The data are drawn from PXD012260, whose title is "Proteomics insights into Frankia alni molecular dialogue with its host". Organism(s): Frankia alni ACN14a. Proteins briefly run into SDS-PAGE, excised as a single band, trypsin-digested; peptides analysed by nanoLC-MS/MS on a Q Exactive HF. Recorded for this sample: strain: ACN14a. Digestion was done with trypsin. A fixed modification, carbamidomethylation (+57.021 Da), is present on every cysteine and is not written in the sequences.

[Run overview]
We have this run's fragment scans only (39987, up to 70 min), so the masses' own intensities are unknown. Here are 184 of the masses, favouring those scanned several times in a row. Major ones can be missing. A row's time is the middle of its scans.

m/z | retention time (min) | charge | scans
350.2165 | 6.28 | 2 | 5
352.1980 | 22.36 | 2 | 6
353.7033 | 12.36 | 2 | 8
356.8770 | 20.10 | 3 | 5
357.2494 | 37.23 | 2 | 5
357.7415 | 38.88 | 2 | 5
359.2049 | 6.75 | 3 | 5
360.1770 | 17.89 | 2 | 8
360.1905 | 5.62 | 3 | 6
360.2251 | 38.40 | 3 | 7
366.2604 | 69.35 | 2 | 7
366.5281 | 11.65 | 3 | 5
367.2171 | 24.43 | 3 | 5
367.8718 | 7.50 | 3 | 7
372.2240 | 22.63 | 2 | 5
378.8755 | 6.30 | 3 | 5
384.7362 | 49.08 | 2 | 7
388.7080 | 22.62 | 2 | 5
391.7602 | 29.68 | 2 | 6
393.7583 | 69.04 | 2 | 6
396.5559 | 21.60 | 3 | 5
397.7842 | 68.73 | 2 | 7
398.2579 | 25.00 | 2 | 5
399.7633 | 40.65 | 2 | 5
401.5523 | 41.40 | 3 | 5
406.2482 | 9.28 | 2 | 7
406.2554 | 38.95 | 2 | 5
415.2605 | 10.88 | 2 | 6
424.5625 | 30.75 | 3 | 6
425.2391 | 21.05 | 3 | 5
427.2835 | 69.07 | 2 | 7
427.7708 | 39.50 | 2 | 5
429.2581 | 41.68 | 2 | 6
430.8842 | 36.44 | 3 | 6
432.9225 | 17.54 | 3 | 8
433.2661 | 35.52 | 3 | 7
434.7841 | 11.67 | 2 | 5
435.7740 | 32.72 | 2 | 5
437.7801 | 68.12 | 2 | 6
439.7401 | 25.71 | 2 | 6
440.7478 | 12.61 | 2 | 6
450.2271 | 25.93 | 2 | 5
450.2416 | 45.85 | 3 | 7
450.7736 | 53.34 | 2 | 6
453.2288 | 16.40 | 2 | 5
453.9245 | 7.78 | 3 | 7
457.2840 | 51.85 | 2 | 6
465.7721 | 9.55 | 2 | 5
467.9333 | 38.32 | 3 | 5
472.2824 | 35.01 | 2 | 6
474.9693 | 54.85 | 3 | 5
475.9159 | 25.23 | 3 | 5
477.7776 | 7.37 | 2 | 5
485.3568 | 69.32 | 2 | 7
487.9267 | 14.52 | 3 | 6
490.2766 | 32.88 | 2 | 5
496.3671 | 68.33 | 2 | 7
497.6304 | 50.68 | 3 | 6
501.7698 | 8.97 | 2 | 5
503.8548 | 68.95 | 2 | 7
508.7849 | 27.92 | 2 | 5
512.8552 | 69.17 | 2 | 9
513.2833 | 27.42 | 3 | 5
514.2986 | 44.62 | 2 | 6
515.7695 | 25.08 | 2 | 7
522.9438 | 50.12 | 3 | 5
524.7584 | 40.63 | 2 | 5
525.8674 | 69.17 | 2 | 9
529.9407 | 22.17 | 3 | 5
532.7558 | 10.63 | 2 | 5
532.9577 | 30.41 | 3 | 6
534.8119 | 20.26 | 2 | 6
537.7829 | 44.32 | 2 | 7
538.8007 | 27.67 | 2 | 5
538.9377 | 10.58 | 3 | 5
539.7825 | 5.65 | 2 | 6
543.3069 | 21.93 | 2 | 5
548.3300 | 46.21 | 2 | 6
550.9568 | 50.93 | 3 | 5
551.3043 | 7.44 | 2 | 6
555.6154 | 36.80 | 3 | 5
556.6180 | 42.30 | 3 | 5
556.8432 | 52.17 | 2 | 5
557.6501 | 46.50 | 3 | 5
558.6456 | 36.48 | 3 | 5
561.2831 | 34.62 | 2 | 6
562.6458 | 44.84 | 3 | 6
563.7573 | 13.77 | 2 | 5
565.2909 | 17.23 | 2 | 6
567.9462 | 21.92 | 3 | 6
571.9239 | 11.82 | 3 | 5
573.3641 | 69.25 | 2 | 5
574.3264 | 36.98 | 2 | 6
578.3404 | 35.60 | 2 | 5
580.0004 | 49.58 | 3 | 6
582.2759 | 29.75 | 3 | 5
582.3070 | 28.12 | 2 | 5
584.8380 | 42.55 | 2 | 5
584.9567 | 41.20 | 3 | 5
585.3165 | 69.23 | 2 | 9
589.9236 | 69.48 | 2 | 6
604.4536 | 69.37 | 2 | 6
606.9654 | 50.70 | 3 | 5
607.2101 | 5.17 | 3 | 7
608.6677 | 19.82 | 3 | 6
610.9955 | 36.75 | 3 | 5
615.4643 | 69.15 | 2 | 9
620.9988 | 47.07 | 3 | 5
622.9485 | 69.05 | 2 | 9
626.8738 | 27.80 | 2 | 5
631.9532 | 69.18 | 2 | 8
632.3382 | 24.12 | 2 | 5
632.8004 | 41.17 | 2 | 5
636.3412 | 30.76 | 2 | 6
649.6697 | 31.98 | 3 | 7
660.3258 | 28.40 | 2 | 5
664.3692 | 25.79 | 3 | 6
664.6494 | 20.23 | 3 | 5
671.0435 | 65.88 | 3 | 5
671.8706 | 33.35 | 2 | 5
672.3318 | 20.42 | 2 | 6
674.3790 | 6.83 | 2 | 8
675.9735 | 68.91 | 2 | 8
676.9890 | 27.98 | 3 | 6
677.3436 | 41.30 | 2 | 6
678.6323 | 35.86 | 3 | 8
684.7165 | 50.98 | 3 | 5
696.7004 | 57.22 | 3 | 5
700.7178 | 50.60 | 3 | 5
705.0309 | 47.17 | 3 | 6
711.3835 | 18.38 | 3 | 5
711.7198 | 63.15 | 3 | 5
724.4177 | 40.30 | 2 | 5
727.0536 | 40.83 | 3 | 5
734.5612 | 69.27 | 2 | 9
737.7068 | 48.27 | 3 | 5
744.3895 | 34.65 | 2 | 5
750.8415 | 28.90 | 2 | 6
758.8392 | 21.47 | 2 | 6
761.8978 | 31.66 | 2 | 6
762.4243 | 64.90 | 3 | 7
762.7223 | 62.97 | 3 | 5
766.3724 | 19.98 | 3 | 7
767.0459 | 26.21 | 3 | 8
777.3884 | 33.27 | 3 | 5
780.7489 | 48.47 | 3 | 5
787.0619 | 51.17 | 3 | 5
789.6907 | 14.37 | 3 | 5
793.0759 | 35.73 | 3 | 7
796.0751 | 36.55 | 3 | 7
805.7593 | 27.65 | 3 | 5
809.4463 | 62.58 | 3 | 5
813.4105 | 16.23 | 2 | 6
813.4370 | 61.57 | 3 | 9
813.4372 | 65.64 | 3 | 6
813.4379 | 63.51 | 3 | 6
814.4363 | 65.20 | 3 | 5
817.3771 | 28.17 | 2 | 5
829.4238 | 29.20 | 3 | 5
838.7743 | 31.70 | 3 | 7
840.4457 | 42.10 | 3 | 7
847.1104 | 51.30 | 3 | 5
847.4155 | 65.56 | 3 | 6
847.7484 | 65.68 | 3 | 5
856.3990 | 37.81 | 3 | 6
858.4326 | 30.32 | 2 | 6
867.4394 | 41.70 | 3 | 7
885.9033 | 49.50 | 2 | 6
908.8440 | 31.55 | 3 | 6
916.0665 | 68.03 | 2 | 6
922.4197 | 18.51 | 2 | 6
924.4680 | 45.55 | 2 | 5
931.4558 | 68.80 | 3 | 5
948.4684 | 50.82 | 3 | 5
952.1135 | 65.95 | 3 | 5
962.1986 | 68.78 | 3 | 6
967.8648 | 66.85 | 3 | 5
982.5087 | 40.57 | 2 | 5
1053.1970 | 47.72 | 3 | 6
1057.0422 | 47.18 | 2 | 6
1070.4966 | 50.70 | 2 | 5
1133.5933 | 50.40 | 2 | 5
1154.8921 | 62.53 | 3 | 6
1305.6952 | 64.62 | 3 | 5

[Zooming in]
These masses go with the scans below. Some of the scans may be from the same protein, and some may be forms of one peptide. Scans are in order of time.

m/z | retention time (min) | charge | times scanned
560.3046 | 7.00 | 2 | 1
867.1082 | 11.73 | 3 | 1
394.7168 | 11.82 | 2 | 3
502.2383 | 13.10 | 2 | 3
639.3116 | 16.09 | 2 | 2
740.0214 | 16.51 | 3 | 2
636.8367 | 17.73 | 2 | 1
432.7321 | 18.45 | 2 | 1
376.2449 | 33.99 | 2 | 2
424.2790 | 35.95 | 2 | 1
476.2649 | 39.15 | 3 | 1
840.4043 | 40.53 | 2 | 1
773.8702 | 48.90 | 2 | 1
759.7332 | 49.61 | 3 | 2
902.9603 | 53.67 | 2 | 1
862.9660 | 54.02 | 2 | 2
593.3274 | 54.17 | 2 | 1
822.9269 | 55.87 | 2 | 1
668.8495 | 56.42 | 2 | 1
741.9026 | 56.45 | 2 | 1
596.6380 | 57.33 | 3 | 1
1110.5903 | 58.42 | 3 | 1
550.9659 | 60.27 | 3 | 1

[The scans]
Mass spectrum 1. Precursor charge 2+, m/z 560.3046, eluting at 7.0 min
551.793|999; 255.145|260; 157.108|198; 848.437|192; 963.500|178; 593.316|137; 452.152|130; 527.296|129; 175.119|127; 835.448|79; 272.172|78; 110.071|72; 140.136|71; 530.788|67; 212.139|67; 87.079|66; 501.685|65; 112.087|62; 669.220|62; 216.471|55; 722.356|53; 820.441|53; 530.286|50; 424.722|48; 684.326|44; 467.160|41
Leading candidate: RQIESPHPR - high, 99%
Source protein: OxPP cycle protein opcA (FRAAL4577, Q0RH16)
Matched peaks:
mz,ion
110.071,imm(H)
112.087,imm(R-17)
157.108,y1-18
175.119,y1
255.145,y2-17
272.172,y2
424.722,b7(2+)
527.296,b4
551.793,prec-17(2+)
593.316,y5
722.356,y6
820.441,a7
835.448,y7
848.437,b7
963.500,y8

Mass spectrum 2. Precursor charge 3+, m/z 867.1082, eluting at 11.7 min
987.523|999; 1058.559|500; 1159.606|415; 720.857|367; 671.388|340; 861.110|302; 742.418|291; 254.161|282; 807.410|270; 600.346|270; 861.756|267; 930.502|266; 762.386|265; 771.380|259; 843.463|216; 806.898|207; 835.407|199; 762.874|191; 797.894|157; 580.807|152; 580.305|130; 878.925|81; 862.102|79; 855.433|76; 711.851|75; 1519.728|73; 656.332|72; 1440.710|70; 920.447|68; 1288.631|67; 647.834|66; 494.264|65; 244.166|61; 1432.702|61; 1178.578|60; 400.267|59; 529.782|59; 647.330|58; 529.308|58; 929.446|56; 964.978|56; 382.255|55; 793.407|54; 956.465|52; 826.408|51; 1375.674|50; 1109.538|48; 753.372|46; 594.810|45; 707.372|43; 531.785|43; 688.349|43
Leading candidate: RPKPGPATSSTSGSETAGSTAAAERPK - high, 99%
Source protein: OxPP cycle protein opcA (FRAAL4577, Q0RH16)
Matched peaks:
mz,ion
244.166,y2
254.161,b2
382.255,b3
400.267,y3
494.264,y10(2+)
529.308,y4
529.782,y11(2+)
531.785,b11-18(2+)
580.305,y12(2+)
580.807,y12(2+) iso1
600.346,y5
647.330,b14-18(2+)
647.834,b14-18(2+) iso1
656.332,b14(2+)
671.388,y6
688.349,y14(2+)
711.851,b15-18(2+)
720.857,b15(2+)
742.418,y7
762.386,b16-18(2+)
762.874,b16-17(2+)
771.380,b16(2+)
797.894,b17-18(2+)
806.898,b17(2+)
826.408,b18-18(2+)
835.407,b18(2+)
843.463,y8
861.110,prec-18(3+)
878.925,b19(2+)
920.447,b20-18(2+)
929.446,b20(2+)
930.502,y9
956.465,b21-17(2+)
964.978,b21(2+)
987.523,y10
1058.559,y11
1109.538,y24(2+)
1159.606,y12
1178.578,b25(2+)
1288.631,y13
1375.674,y14
1432.702,y15
1440.710,b15
1519.728,y16

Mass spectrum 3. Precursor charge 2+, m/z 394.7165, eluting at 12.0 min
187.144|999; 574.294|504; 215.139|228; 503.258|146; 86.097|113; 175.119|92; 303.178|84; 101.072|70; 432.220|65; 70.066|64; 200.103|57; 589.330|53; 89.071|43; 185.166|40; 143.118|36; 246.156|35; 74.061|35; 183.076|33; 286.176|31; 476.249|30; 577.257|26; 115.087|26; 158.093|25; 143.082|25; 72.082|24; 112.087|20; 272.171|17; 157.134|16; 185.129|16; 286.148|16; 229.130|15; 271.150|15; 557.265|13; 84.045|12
Leading candidate: TLAAEGAR - high, 99%
Source protein: Short-chain dehydrogenase/reductase SDR (FRAAL1958, Q0RPC5)
Matched peaks:
mz,ion
74.061,a1
84.045,imm(E-18)
86.097,imm(L/I)
112.087,imm(R-17)
115.087,internal-AA-28
143.082,internal-AA
157.134,internal-LA-28
158.093,y1-17
175.119,y1
185.129,internal-LA
187.144,a2
215.139,b2
229.130,y2-17
246.156,y2
286.148,y3-17
286.176,b3
303.178,y3
432.220,y4
503.258,y5
557.265,y6-17
574.294,y6

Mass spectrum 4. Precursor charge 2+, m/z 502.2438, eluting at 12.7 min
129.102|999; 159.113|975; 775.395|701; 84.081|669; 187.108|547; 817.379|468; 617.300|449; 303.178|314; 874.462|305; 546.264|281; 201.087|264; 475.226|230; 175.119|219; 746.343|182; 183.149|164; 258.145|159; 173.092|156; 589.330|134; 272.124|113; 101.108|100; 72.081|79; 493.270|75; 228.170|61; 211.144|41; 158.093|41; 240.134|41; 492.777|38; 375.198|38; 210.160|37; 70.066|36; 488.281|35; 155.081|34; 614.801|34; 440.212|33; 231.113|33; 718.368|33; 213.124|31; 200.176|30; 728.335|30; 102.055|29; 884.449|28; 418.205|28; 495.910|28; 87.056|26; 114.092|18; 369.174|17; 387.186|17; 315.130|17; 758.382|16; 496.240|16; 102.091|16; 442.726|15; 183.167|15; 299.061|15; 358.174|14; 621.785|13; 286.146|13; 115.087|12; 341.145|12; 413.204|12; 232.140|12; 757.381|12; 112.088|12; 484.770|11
Leading candidate: SVAEAAGDAGR - high, 99%
Source protein: Short-chain dehydrogenase/reductase SDR (FRAAL1958, Q0RPC5)
Matched peaks:
mz,ion
72.081,imm(V)
102.055,imm(E)
112.088,imm(R-17)
158.093,y1-17
159.113,a2
173.092,internal-AE-28
175.119,y1
187.108,b2
201.087,internal-AE
232.140,y2
240.134,b3-18
258.145,b3
272.124,internal-AEA
303.178,y3
315.130,internal-AAGD
369.174,b4-18
387.186,b4
418.205,y4
440.212,b5-18
475.226,y5
546.264,y6
617.300,y7
728.335,y8-18
746.343,y8
817.379,y9
Probably mixed in: KVGETLAER, charge 2, m/z 501.78; its peaks: b2 228.170, y3 375.198, y4 488.281, y5 589.330, y6 718.368, y7 775.395, y8 874.462

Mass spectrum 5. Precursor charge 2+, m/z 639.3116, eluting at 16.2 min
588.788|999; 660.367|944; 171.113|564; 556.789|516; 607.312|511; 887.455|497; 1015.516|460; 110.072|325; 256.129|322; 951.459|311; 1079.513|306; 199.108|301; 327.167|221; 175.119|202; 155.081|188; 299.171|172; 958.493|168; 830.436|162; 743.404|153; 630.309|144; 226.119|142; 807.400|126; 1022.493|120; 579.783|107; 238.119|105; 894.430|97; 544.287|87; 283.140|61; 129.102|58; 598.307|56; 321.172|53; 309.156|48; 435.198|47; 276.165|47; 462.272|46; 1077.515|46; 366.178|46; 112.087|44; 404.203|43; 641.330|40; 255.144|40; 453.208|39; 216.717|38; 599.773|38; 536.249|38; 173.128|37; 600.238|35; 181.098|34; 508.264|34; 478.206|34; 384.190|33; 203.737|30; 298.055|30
Leading candidate: TPGAGSM(+15.99)PTSVTR - high, 99%
Source protein: Short-chain dehydrogenase/reductase SDR (FRAAL1958, Q0RPC5)
Matched peaks:
mz,ion
112.087,imm(R-17)
155.081,internal-PG
171.113,a2
175.119,y1
181.098,b2-18
199.108,b2
226.119,internal-PGA
238.119,b3-18
256.129,b3
276.165,y2
283.140,internal-PGAG
299.171,a4
309.156,b4-18
327.167,b4
366.178,b5-18
384.190,b5
404.203,y7(2+)
453.208,b6-18
462.272,y4
556.789,y12-64(2+)
579.783,y12-18(2+)
588.788,y12(2+)
600.238,b7-18
607.312,prec-64(2+)
630.309,prec-18(2+)
660.367,y6
743.404,y7-64
807.400,y7
830.436,y8-64
887.455,y9-64
894.430,y8
951.459,y9
958.493,y10-64
1015.516,y11-64
1022.493,y10
1079.513,y11

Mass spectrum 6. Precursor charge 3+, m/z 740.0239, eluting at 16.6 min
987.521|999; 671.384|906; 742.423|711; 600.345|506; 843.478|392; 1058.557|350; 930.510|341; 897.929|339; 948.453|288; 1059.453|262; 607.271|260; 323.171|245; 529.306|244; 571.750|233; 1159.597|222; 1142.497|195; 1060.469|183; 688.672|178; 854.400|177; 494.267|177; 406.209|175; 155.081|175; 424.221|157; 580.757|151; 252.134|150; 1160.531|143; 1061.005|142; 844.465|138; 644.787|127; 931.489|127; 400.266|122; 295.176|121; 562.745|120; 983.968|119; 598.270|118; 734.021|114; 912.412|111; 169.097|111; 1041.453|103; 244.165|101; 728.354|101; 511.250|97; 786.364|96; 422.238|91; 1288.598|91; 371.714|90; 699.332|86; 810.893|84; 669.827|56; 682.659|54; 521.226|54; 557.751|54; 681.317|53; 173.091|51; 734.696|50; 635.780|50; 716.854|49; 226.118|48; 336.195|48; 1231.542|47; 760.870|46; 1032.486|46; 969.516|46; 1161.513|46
Compared with scan 2, the neutral mass is about 381.25 Da lighter. Recurring here: that scan's y6, y7, y8, y9, y10, y10(2+), y11 and y12. Moved by the same mass: scan 2's b15 to 1059.453 (b12 here).
Leading candidate: PGPATSSTSGSETAGSTAAAERPK - high, 99%
Source protein: OxPP cycle protein opcA (FRAAL4577, Q0RH16)
Matched peaks:
mz,ion
155.081,b2
169.097,internal-PA
173.091,internal-AT
226.118,internal-GPA
244.165,y2
252.134,b3
295.176,a4
323.171,b4
336.195,y6(2+)
371.714,y7(2+)
400.266,y3
406.209,b5-18
422.238,y8(2+)
424.221,b5
494.267,y10(2+)
511.250,b6
529.306,y4
600.345,y5
671.384,y6
681.317,b8-18
699.332,b8
716.854,y15(2+)
734.021,prec-18(3+)
742.423,y7
786.364,b9
810.893,y17(2+)
843.478,y8
854.400,y18(2+)
897.929,y19(2+)
912.412,b11-18
930.510,y9
948.453,y20(2+)
969.516,y10-18
983.968,y21(2+)
987.521,y10
1032.486,y22(2+)
1041.453,b12-18
1058.557,y11
1059.453,b12
1061.005,y23(2+)
1142.497,b13-18
1159.597,y12
1231.542,b14

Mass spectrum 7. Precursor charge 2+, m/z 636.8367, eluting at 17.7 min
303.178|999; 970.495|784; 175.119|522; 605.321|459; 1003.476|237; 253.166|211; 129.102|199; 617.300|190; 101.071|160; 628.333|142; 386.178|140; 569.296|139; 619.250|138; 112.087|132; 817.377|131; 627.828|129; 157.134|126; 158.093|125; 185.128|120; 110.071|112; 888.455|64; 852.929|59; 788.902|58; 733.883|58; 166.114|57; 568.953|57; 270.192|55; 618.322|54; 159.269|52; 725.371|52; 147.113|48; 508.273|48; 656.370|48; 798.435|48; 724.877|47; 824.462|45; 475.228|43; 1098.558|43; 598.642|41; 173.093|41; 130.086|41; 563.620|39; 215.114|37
Relative to scan 4, the neutral mass is about 269.19 Da heavier. Recurring here: scan 4's y1, y3, y5, y7 and y9. Moved by the same mass: that scan's b4 to 656.370 (b6 here).
Leading candidate: LRSVAEAAGDAGR - high, 99%
Source protein: Short-chain dehydrogenase/reductase SDR (FRAAL1958, Q0RPC5)
Matched peaks:
mz,ion
112.087,imm(R-17)
158.093,y1-17
175.119,y1
215.114,y2-17
253.166,b2-17
270.192,b2
303.178,y3
475.228,y5
617.300,y7
627.828,prec-18(2+)
628.333,prec-17(2+)
656.370,b6
798.435,b8
817.377,y9
970.495,b10
1003.476,y11
1098.558,b12

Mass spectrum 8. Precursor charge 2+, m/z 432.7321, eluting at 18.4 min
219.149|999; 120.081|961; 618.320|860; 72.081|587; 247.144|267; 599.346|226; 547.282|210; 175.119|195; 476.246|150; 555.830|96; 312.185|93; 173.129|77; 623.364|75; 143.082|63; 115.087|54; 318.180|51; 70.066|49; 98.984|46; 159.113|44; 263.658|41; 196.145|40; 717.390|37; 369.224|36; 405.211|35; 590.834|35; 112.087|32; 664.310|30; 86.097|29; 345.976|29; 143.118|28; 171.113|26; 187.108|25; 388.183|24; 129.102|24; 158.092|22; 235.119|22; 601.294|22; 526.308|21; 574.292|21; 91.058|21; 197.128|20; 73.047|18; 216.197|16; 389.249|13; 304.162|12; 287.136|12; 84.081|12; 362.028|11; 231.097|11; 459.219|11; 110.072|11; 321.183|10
Leading candidate: FVAAATER - high, 99%
Source protein: Short-chain dehydrogenase/reductase SDR (FRAAL1958, Q0RPC5)
Matched peaks:
mz,ion
72.081,imm(V)
112.087,imm(R-17)
115.087,internal-AA-28
120.081,imm(F)
143.082,internal-AA
143.118,internal-VA-28
158.092,y1-17
171.113,internal-VA
175.119,y1
219.149,a2
231.097,internal-TE
247.144,b2
287.136,y2-17
304.162,y2
318.180,b3
388.183,y3-17
405.211,y3
459.219,y4-17
476.246,y4
547.282,y5
601.294,y6-17
618.320,y6
717.390,y7

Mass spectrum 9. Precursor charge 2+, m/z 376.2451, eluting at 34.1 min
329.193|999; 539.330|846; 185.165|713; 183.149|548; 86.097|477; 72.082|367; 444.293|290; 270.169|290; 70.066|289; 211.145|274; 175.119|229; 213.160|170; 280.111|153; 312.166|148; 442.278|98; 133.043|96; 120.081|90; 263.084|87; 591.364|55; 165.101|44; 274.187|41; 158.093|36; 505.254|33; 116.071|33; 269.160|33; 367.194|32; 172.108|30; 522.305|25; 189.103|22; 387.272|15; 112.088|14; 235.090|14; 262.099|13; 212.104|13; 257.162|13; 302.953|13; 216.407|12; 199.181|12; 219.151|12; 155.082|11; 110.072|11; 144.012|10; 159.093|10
Leading candidate: VLPLPGR - fairly high, 95%
Source protein: OxPP cycle protein opcA (FRAAL4577, Q0RH16)
Matched peaks:
mz,ion
70.066,imm(P)
72.082,imm(V)
86.097,imm(L/I)
112.088,imm(R-17)
155.082,internal-PG
158.093,y1-17
175.119,y1
183.149,internal-LP-28
185.165,a2
211.145,internal-LP
213.160,b2
270.169,y5(2+)
312.166,y3-17
329.193,y3
442.278,y4
522.305,y5-17
539.330,y5

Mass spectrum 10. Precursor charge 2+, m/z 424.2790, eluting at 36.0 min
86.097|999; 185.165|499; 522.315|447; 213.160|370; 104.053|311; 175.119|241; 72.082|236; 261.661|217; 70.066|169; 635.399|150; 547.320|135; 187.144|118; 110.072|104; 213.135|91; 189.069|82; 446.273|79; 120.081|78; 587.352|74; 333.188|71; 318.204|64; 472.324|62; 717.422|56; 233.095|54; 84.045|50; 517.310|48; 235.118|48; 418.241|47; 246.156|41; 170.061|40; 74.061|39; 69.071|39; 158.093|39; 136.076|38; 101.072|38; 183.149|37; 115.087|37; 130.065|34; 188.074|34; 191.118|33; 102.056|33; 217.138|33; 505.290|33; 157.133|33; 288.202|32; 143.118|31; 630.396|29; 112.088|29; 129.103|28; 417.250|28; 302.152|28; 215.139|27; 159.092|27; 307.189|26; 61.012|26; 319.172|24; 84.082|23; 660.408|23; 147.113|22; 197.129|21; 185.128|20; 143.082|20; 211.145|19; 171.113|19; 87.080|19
Leading candidate: LVLPHLR - fairly high, 95%
Source protein: Short-chain dehydrogenase/reductase SDR (FRAAL1958, Q0RPC5)
Matched peaks:
mz,ion
70.066,imm(P)
72.082,imm(V)
86.097,imm(L/I)
110.072,imm(H)
112.088,imm(R-17)
158.093,y1-17
175.119,y1
183.149,internal-LP-28
185.165,a2
211.145,internal-LP
213.160,b2
235.118,internal-PH
261.661,y4(2+)
288.202,y2
318.204,y5(2+)
505.290,y4-17
522.315,y4
635.399,y5
Probably mixed in: MGLTLGTR, charge 2, m/z 424.74; its peaks: b2 189.069, b3 302.152, y3 333.188, y4 446.273, y5 547.320, y6 660.408, y7 717.422

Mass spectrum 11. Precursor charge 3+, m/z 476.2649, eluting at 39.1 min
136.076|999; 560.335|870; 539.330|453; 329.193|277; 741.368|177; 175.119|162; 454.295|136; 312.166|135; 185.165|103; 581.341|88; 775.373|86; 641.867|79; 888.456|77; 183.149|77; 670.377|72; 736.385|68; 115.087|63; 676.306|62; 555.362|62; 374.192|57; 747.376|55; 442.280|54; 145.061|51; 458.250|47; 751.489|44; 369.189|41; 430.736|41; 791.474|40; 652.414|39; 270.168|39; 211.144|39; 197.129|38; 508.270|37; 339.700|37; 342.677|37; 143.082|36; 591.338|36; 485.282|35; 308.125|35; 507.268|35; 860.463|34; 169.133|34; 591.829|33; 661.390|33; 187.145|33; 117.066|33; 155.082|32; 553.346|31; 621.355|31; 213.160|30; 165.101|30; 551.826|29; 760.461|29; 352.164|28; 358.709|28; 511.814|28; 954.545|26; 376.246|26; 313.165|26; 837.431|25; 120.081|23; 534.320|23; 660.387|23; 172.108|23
Relative to scan 9, the neutral mass is about 675.30 Da heavier. Recurring here: scan 9's y1, y3, y4, y5 and y5(2+). Moved by the same mass: that scan's b2 to 888.456 (b8 here).
Leading candidate: SGYPDRVLPLPGR - high, 99%
Source protein: OxPP cycle protein opcA (FRAAL4577, Q0RH16)
Matched peaks:
mz,ion
117.066,a2
136.076,imm(Y)
145.061,b2
155.082,internal-PG
165.101,y3(2+)
175.119,y1
183.149,internal-LP-28
185.165,internal-VL-28
211.144,internal-LP
213.160,internal-VL
270.168,y5(2+)
308.125,b3
312.166,y3-17
329.193,y3
369.189,internal-PDR
376.246,y7(2+)
442.280,y4
454.295,y8(2+)
511.814,y9(2+)
539.330,y5
551.826,y10-17(2+)
560.335,y10(2+)
581.341,internal-PDRVL
641.867,y11(2+)
652.414,y6
670.377,y12(2+)
676.306,b6
747.376,a7
751.489,y7
775.373,b7
860.463,a8
888.456,b8

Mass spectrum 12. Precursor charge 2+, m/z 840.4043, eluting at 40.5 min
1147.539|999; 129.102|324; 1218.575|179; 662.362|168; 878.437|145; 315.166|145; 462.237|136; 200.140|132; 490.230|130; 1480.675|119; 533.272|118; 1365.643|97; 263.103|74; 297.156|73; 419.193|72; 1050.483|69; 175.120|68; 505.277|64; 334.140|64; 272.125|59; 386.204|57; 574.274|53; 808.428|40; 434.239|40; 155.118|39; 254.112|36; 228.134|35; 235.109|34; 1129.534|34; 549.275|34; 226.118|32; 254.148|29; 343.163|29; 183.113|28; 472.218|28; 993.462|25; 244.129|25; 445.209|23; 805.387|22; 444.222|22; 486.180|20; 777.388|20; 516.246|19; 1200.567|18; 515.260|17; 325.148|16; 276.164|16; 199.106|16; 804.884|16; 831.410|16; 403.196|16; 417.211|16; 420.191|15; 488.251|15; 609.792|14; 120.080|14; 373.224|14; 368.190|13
Leading candidate: AKDFAPGDTDLSWTR - high, 99%
Source protein: OxPP cycle protein opcA (FRAAL4577, Q0RH16)
Matched peaks:
mz,ion
120.080,imm(F)
175.120,y1
183.113,b2-17
200.140,b2
226.118,internal-APG
235.109,internal-DF-28
244.129,internal-KD
263.103,internal-DF
276.164,y2
297.156,b3-18
315.166,b3
334.140,internal-DFA
434.239,a4
444.222,b4-18
445.209,b4-17
462.237,b4
486.180,internal-PGDTD
488.251,internal-LSWT
505.277,a5
515.260,b5-18
516.246,b5-17
533.272,b5
549.275,y4
574.274,y10(2+)
609.792,b12(2+)
662.362,y5
777.388,y6
804.884,y14(2+)
805.387,y14(2+) iso1
831.410,prec-18(2+)
878.437,y7
993.462,y8
1050.483,y9
1129.534,y10-18
1147.539,y10
1200.567,b12-18
1218.575,b12
1365.643,y12
1480.675,y13

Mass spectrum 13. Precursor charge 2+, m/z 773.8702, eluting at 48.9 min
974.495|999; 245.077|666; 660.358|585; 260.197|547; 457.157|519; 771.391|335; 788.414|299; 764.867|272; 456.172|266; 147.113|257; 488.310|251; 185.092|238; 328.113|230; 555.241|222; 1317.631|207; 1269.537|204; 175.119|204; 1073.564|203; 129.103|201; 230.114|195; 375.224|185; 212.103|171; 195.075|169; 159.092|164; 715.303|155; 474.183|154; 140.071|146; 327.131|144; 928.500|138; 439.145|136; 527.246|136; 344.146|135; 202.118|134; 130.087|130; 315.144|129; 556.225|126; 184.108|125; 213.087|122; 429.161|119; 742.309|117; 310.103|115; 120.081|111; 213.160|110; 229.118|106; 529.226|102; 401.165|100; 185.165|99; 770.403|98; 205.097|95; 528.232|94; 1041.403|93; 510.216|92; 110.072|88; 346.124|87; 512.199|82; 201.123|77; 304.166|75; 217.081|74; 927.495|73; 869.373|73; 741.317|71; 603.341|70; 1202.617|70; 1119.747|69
Leading candidate: QTDEVWQGDLDLK - high, 99%
Source protein: Short-chain dehydrogenase/reductase SDR (FRAAL1958, Q0RPC5)
Matched peaks:
mz,ion
129.103,y1-18
130.087,y1-17
147.113,y1
159.092,imm(W)
201.123,internal-EV-28
202.118,a2
212.103,b2-18
213.087,b2-17
217.081,internal-TD
229.118,internal-EV
230.114,b2
245.077,internal-DE
260.197,y2
315.144,internal-WQ
327.131,b3-18
328.113,b3-17
344.146,internal-DEV
346.124,internal-TDE
375.224,y3
401.165,internal-GDLD
456.172,b4-18
457.157,b4-17
474.183,b4
488.310,y4
555.241,b5-18
556.225,b5-17
603.341,y5
660.358,y6
741.317,b6-18
742.309,b6-17
764.867,prec-18(2+)
770.403,y7-18
771.391,y7-17
788.414,y7
869.373,b7-18
974.495,y8
1073.564,y9
1202.617,y10
1269.537,b11-18
1317.631,y11

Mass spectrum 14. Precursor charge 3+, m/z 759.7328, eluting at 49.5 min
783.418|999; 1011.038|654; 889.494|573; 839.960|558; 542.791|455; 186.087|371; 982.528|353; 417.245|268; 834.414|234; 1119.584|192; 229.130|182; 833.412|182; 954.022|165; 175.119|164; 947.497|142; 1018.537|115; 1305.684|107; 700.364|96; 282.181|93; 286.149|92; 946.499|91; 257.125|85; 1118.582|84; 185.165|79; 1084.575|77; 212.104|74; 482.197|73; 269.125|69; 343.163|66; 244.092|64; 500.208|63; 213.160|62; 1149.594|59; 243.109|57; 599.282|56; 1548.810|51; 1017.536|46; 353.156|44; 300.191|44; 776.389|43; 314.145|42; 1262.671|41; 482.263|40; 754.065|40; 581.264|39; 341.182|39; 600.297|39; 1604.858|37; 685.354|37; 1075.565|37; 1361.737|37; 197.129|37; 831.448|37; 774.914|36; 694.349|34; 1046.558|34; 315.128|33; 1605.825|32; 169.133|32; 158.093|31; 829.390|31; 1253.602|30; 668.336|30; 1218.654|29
Leading candidate: AGGAGGEVLPVVADVREPADLER - high, 99%
Source protein: Short-chain dehydrogenase/reductase SDR (FRAAL1958, Q0RPC5)
Matched peaks:
mz,ion
158.093,a3
169.133,internal-PV-28
175.119,y1
186.087,b3
197.129,internal-PV
229.130,a4
243.109,internal-GGAG
244.092,internal-GGE
257.125,b4
286.149,y2-18
314.145,b5
315.128,internal-AGGE
343.163,internal-GGEV
353.156,b6-18
417.245,y3
482.197,b7-18
482.263,internal-PVVAD
500.208,b7
542.791,y9(2+)
581.264,b8-18
599.282,b8
685.354,y12(2+)
694.349,b9-18
700.364,y6
754.065,prec-17(3+)
783.418,y14(2+)
831.448,y15-17(2+)
839.960,y15(2+)
889.494,y16(2+)
954.022,y17(2+)
982.528,y18(2+)
1011.038,y19(2+)
1046.558,y20(2+)
1084.575,y9
1253.602,y11-17
1548.810,y14-17
Probably mixed in: VLSVTAIGSNLESAR, charge 2, m/z 758.92; its peaks: b2 213.160, b3 300.191, y7 776.389, y8 833.412, y9 946.499, y10 1017.536, y11 1118.582

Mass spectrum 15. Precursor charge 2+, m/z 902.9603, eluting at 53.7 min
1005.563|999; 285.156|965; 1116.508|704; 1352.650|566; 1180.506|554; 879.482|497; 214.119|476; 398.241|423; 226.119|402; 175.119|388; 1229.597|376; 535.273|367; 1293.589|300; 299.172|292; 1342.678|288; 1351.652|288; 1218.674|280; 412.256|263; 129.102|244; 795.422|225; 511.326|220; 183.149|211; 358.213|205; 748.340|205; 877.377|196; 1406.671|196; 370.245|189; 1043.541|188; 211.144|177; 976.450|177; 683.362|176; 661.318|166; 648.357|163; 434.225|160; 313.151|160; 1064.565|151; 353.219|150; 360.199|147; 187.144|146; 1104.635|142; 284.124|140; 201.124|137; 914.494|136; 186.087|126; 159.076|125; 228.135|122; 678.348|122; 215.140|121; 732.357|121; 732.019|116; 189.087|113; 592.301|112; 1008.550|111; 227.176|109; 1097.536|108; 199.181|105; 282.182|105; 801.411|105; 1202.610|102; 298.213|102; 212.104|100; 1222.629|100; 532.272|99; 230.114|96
Leading candidate: VNAILIGM(+15.99)VESGQWDR selected as M+1 - high, 99%
Source protein: Short-chain dehydrogenase/reductase SDR (FRAAL1958, Q0RPC5)
Matched peaks:
mz,ion
175.119,y1
214.119,b2
285.156,b3
298.213,internal-AIL
299.172,internal-NAI
370.245,a4
398.241,b4
412.256,internal-NAIL
511.326,b5
748.340,y6
877.377,y7
976.450,y8
1116.508,y10-64
1180.506,y10
1229.597,y11-64
1293.589,y11
1342.678,y12-64
1406.671,y12

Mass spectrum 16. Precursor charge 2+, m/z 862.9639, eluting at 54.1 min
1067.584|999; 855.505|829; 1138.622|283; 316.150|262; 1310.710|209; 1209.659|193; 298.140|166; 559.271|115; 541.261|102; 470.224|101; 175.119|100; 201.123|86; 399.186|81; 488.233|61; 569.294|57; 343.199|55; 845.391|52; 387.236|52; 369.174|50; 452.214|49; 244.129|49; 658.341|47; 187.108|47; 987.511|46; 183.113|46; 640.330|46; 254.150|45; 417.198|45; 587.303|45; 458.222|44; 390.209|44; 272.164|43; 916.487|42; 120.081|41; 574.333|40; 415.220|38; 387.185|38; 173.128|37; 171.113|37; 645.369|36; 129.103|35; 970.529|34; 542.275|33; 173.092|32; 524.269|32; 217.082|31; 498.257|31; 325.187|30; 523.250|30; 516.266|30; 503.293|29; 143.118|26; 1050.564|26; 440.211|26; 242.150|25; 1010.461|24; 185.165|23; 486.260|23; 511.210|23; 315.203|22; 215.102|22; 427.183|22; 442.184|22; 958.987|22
Leading candidate: VTDVTAAPDPLAALSQR - high, 99%
Source protein: OxPP cycle protein opcA (FRAAL4577, Q0RH16)
Matched peaks:
mz,ion
173.092,internal-TA
173.128,a2
175.119,y1
183.113,b2-18
187.108,internal-DV-28
201.123,b2
215.102,internal-DV
217.082,internal-TD
244.129,internal-TAA
298.140,b3-18
316.150,b3
343.199,internal-VTAA
387.185,internal-DVTA
390.209,y3
415.220,b4
417.198,internal-TDVT
498.257,b5-18
503.293,y4
516.266,b5
569.294,b6-18
574.333,y5
587.303,b6
640.330,b7-18
645.369,y6
658.341,b7
855.505,y8
970.529,y9
1050.564,y10-17
1067.584,y10
1138.622,y11
1209.659,y12
1310.710,y13

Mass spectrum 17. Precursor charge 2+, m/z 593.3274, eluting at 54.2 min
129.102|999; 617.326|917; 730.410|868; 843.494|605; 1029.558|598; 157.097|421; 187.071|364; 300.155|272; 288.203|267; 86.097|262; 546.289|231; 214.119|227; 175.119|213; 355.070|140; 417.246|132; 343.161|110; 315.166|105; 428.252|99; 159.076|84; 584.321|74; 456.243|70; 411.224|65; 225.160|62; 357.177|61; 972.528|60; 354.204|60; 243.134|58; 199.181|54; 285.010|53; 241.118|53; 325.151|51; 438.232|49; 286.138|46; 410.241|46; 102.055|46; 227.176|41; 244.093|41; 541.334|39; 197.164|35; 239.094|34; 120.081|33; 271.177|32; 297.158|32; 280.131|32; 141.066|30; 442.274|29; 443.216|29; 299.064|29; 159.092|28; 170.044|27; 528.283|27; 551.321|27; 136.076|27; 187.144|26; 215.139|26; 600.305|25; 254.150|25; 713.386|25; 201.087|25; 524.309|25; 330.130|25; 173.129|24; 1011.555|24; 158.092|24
Leading candidate: GVGELLAEELR - high, 99%
Source protein: OxPP cycle protein opcA (FRAAL4577, Q0RH16)
Matched peaks:
mz,ion
86.097,imm(L/I)
102.055,imm(E)
129.102,a2
157.097,b2
158.092,y1-17
159.076,internal-GE-28
175.119,y1
187.071,internal-GE
199.181,internal-LL-28
201.087,internal-AE
214.119,b3
215.139,internal-EL-28
227.176,internal-LL
243.134,internal-EL
271.177,y2-17
286.138,internal-VGE
288.203,y2
300.155,internal-GEL
315.166,a4
325.151,b4-18
330.130,internal-AEE
343.161,b4
417.246,y3
428.252,a5
438.232,b5-18
443.216,internal-LAEE
456.243,b5
528.283,y4-18
546.289,y4
551.321,b6-18
584.321,prec-18(2+)
600.305,y5-17
617.326,y5
713.386,y6-17
730.410,y6
843.494,y7
972.528,y8
1029.558,y9

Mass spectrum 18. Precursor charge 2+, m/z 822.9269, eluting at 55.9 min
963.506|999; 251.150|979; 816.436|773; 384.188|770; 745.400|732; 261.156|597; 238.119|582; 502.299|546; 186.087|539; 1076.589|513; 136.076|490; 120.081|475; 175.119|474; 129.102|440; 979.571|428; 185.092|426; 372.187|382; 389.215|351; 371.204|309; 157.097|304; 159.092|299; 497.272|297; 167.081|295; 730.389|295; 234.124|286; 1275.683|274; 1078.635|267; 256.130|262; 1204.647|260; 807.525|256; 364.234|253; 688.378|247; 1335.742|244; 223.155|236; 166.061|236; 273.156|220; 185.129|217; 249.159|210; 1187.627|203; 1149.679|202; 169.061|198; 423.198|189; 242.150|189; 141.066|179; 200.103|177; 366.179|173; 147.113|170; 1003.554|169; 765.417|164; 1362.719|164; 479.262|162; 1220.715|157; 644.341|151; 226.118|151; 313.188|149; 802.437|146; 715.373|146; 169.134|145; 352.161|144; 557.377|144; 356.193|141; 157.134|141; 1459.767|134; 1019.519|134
Leading candidate: ANPSAQLFAGWLQNK - high, 99%
Source protein: OxPP cycle protein opcA (FRAAL4577, Q0RH16)
Matched peaks:
mz,ion
120.081,imm(F)
129.102,y1-18
147.113,y1
157.097,internal-PS-28
159.092,imm(W)
167.081,internal-PS-18
169.061,b2-17
185.092,internal-PS
186.087,b2
200.103,internal-AQ
238.119,internal-PSA-18
242.150,internal-QL
256.130,internal-PSA
261.156,y2
313.188,internal-AQL
352.161,b4-18
356.193,internal-LQN
371.204,y3-18
372.187,y3-17
384.188,internal-PSAQ
389.215,y3
423.198,b5-18
497.272,internal-PSAQL
502.299,y4
644.341,internal-PSAQLF
688.378,y5
730.389,y13(2+)
745.400,y6
816.436,y7
963.506,y8
1076.589,y9
1187.627,y10-17
1204.647,y10
1275.683,y11
1362.719,y12
1459.767,y13

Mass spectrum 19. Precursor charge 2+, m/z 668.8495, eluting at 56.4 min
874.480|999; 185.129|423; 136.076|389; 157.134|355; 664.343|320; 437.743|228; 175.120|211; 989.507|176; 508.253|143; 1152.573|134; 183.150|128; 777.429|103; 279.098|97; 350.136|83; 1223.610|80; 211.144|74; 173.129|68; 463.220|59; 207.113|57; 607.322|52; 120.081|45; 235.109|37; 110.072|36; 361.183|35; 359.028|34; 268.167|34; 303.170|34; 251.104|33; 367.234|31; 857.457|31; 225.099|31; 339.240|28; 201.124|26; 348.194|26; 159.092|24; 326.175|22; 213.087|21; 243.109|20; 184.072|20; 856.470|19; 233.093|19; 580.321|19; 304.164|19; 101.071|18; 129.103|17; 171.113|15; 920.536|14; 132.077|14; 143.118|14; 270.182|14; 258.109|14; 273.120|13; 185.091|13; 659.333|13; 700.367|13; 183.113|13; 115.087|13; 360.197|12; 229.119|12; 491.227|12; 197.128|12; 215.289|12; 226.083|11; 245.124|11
Leading candidate: IAYDPLGVFADR - high, 99%
Source protein: OxPP cycle protein opcA (FRAAL4577, Q0RH16)
Matched peaks:
mz,ion
120.081,imm(F)
136.076,imm(Y)
143.118,internal-LG-28
157.134,a2
171.113,internal-LG
175.120,y1
183.150,internal-PL-28
185.091,internal-DP-28
185.129,b2
207.113,internal-AY-28
211.144,internal-PL
213.087,internal-DP
235.109,internal-AY
251.104,internal-YD-28
268.167,internal-PLG
270.182,internal-LGV
273.120,y2-17
279.098,internal-YD
304.164,internal-GVF
326.175,internal-DPL
348.194,b3
350.136,internal-AYD
361.183,y3
367.234,internal-PLGV
437.743,y8(2+)
463.220,b4
491.227,y4-17
508.253,y4
607.322,y5
664.343,y6
777.429,y7
856.470,y8-18
857.457,y8-17
874.480,y8
989.507,y9
1152.573,y10
1223.610,y11

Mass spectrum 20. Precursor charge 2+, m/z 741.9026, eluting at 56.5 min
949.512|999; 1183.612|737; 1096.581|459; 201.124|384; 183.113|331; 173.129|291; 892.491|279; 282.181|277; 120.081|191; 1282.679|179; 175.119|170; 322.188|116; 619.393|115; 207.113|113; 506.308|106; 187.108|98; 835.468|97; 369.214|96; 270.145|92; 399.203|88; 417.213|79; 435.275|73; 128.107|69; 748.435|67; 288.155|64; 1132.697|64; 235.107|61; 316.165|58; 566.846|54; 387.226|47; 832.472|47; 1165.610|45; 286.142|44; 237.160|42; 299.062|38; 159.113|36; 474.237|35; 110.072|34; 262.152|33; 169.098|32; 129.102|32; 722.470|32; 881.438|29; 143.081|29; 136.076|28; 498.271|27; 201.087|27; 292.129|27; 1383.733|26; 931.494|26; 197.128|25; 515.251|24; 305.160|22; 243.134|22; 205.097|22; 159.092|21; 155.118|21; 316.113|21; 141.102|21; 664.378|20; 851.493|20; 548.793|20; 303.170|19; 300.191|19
Leading candidate: VTVSFGGSELAIFR - high, 99%
Source protein: OxPP cycle protein opcA (FRAAL4577, Q0RH16)
Matched peaks:
mz,ion
120.081,imm(F)
159.113,internal-VS-28
169.098,internal-VS-18
173.129,a2
175.119,y1
183.113,b2-18
187.108,internal-VS
201.124,b2
205.097,internal-FG
207.113,internal-SF-28
235.107,internal-SF
243.134,internal-EL
270.145,internal-TVS-18
282.181,b3-18
288.155,internal-TVS
292.129,internal-SFG
300.191,b3
305.160,y2-17
322.188,y2
369.214,b4-18
387.226,b4
435.275,y3
506.308,y4
548.793,y10(2+)
619.393,y5
748.435,y6
835.468,y7
892.491,y8
931.494,y9-18
949.512,y9
1096.581,y10
1165.610,y11-18
1183.612,y11
1282.679,y12
1383.733,y13

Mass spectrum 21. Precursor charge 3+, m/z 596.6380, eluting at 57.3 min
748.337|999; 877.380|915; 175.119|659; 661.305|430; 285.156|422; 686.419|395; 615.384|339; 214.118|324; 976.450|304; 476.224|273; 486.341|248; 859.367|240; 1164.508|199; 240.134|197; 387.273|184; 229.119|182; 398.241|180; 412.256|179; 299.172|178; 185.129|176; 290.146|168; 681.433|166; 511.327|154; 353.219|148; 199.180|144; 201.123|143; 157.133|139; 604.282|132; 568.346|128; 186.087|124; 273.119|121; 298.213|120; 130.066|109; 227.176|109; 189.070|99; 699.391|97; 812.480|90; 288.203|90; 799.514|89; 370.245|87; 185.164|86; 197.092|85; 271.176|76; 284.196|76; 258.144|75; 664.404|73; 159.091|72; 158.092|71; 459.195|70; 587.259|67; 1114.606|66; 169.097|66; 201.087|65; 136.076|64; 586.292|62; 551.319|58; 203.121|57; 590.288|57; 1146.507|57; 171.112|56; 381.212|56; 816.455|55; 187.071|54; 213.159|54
Leading candidate: VNAILIGMVESGQWDR - fairly high, 90%
Source protein: Short-chain dehydrogenase/reductase SDR (FRAAL1958, Q0RPC5)
Matched peaks:
mz,ion
157.133,internal-AI-28
158.092,y1-17
159.091,imm(W)
171.112,internal-IG
175.119,y1
185.129,internal-AI
186.087,internal-NA
189.070,internal-GM
197.092,b2-17
199.180,internal-IL-28
201.123,internal-VE-28
214.118,b2
227.176,internal-IL
229.119,internal-VE
273.119,y2-17
284.196,internal-LIG
285.156,b3
290.146,y2
298.213,internal-AIL
299.172,internal-NAI
370.245,a4
381.212,b4-17
398.241,b4
412.256,internal-NAIL
459.195,y3-17
476.224,y3
511.327,b5
587.259,y4-17
604.282,y4
661.305,y5
664.404,b7-17
681.433,b7
748.337,y6
859.367,y7-18
877.380,y7
976.450,y8
1146.507,y10-18
1164.508,y10
Probably mixed in: GSLVNTTGEELAEVVLR, charge 3, m/z 596.32; its peaks: b3 258.144, y2 288.203, y3 387.273, y4 486.341, y5 615.384, y6 686.419, y10 1114.606

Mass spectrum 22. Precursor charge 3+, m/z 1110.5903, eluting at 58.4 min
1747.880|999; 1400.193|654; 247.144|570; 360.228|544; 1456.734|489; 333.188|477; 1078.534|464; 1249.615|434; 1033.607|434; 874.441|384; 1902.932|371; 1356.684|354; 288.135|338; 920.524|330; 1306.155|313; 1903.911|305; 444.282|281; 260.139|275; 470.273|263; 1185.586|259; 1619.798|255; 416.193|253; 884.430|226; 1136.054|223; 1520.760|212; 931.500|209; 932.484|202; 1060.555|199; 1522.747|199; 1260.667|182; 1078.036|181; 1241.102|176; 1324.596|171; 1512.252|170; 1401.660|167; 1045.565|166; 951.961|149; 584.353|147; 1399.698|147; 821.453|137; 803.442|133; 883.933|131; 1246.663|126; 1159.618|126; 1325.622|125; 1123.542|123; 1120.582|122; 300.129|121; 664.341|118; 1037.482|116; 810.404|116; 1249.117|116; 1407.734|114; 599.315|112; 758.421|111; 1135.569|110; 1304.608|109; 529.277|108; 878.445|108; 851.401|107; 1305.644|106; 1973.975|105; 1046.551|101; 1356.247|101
Leading candidate: LALHAESVVLPLLAPDAPVVTWWHDEPPTR - fairly high, 90%
Source protein: OxPP cycle protein opcA (FRAAL4577, Q0RH16)
Matched peaks:
mz,ion
470.273,y4
599.315,y5
803.442,b8-18
810.404,y13(2+)
821.453,b8
851.401,y7
920.524,b9
951.961,y16(2+)
1033.607,b10
1037.482,y8
1246.663,y22-17(2+)
1522.747,y12
1619.798,y13
1902.932,y16

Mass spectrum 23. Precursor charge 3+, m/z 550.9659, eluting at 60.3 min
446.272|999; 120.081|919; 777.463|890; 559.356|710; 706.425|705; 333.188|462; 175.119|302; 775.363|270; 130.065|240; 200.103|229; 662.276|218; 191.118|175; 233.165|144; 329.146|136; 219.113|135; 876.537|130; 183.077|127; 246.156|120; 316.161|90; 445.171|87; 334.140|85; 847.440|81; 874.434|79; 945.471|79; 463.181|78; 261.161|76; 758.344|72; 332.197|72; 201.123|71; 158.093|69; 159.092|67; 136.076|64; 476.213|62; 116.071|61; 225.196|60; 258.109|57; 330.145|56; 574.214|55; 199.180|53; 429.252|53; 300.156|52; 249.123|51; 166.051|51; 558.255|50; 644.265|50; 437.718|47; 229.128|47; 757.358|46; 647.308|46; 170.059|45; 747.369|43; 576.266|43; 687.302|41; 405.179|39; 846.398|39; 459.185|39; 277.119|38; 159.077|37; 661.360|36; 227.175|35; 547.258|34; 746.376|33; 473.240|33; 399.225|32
Leading candidate: AQEFADLVAFLLSAR - high, 99%
Source protein: Short-chain dehydrogenase/reductase SDR (FRAAL1958, Q0RPC5)
Matched peaks:
mz,ion
120.081,imm(F)
158.093,y1-17
159.077,internal-SA
175.119,y1
183.077,b2-17
191.118,internal-FA-28
199.180,internal-LL-28
200.103,b2
201.123,internal-LS
219.113,internal-FA
227.175,internal-LL
229.128,y2-17
233.165,internal-FL-28
246.156,y2
249.123,internal-EF-28
258.109,internal-QE
261.161,internal-FL
277.119,internal-EF
300.156,internal-ADL
316.161,y3-17
329.146,b3
332.197,internal-AFL
333.188,y3
334.140,internal-FAD
399.225,internal-ADLV
405.179,internal-QEF
446.272,y4
459.185,b4-17
463.181,internal-EFAD
476.213,b4
559.356,y5
644.265,b6-18
662.276,b6
706.425,y6
747.369,a7
757.358,b7-18
775.363,b7
777.463,y7
874.434,b8
876.537,y8
945.471,b9

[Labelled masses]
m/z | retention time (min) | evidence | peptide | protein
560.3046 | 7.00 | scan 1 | RQIESPHPR | OxPP cycle protein opcA (Q0RH16)
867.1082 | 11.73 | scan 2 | RPKPGPATSSTSGSETAGSTAAAERPK | OxPP cycle protein opcA (Q0RH16)
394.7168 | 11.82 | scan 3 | TLAAEGAR | Short-chain dehydrogenase/reductase SDR (Q0RPC5)
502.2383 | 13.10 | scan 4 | SVAEAAGDAGR | Short-chain dehydrogenase/reductase SDR (Q0RPC5)
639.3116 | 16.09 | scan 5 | TPGAGSM(+15.99)PTSVTR | Short-chain dehydrogenase/reductase SDR (Q0RPC5)
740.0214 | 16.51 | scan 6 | PGPATSSTSGSETAGSTAAAERPK | OxPP cycle protein opcA (Q0RH16)
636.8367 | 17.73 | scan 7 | LRSVAEAAGDAGR | Short-chain dehydrogenase/reductase SDR (Q0RPC5)
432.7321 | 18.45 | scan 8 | FVAAATER | Short-chain dehydrogenase/reductase SDR (Q0RPC5)
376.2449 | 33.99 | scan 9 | VLPLPGR | OxPP cycle protein opcA (Q0RH16)
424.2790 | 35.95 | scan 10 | LVLPHLR | Short-chain dehydrogenase/reductase SDR (Q0RPC5)
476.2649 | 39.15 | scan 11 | SGYPDRVLPLPGR | OxPP cycle protein opcA (Q0RH16)
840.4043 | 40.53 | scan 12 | AKDFAPGDTDLSWTR | OxPP cycle protein opcA (Q0RH16)
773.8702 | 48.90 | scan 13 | QTDEVWQGDLDLK | Short-chain dehydrogenase/reductase SDR (Q0RPC5)
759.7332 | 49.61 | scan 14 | AGGAGGEVLPVVADVREPADLER | Short-chain dehydrogenase/reductase SDR (Q0RPC5)
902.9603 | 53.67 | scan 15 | VNAILIGM(+15.99)VESGQWDR selected as M+1 | Short-chain dehydrogenase/reductase SDR (Q0RPC5)
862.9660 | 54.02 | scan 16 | VTDVTAAPDPLAALSQR | OxPP cycle protein opcA (Q0RH16)
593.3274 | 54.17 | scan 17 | GVGELLAEELR | OxPP cycle protein opcA (Q0RH16)
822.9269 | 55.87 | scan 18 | ANPSAQLFAGWLQNK | OxPP cycle protein opcA (Q0RH16)
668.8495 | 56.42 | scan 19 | IAYDPLGVFADR | OxPP cycle protein opcA (Q0RH16)
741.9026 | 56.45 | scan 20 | VTVSFGGSELAIFR | OxPP cycle protein opcA (Q0RH16)
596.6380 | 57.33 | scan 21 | VNAILIGMVESGQWDR | Short-chain dehydrogenase/reductase SDR (Q0RPC5)
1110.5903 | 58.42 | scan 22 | LALHAESVVLPLLAPDAPVVTWWHDEPPTR | OxPP cycle protein opcA (Q0RH16)
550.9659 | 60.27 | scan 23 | AQEFADLVAFLLSAR | Short-chain dehydrogenase/reductase SDR (Q0RPC5)

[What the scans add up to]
- Scans 1, 2, 6, 9, 11, 12, 16, 17, 18, 19, 20 and 22: 12 peptides of OxPP cycle protein opcA (FRAAL4577, Q0RH16). These scans cover residues 67-75, 100-141, 143-174, 203-217, 236-249, 260-283 and 371-397 of its 401 residues.
- Scans 3, 4, 5, 7, 8, 10, 13, 14, 15, 21 and 23: 10 peptides of Short-chain dehydrogenase/reductase SDR (FRAAL1958, Q0RPC5). These scans cover residues 17-24, 35-78, 100-112, 122-128, 145-157, 178-193 and 223-237 of its 256 residues.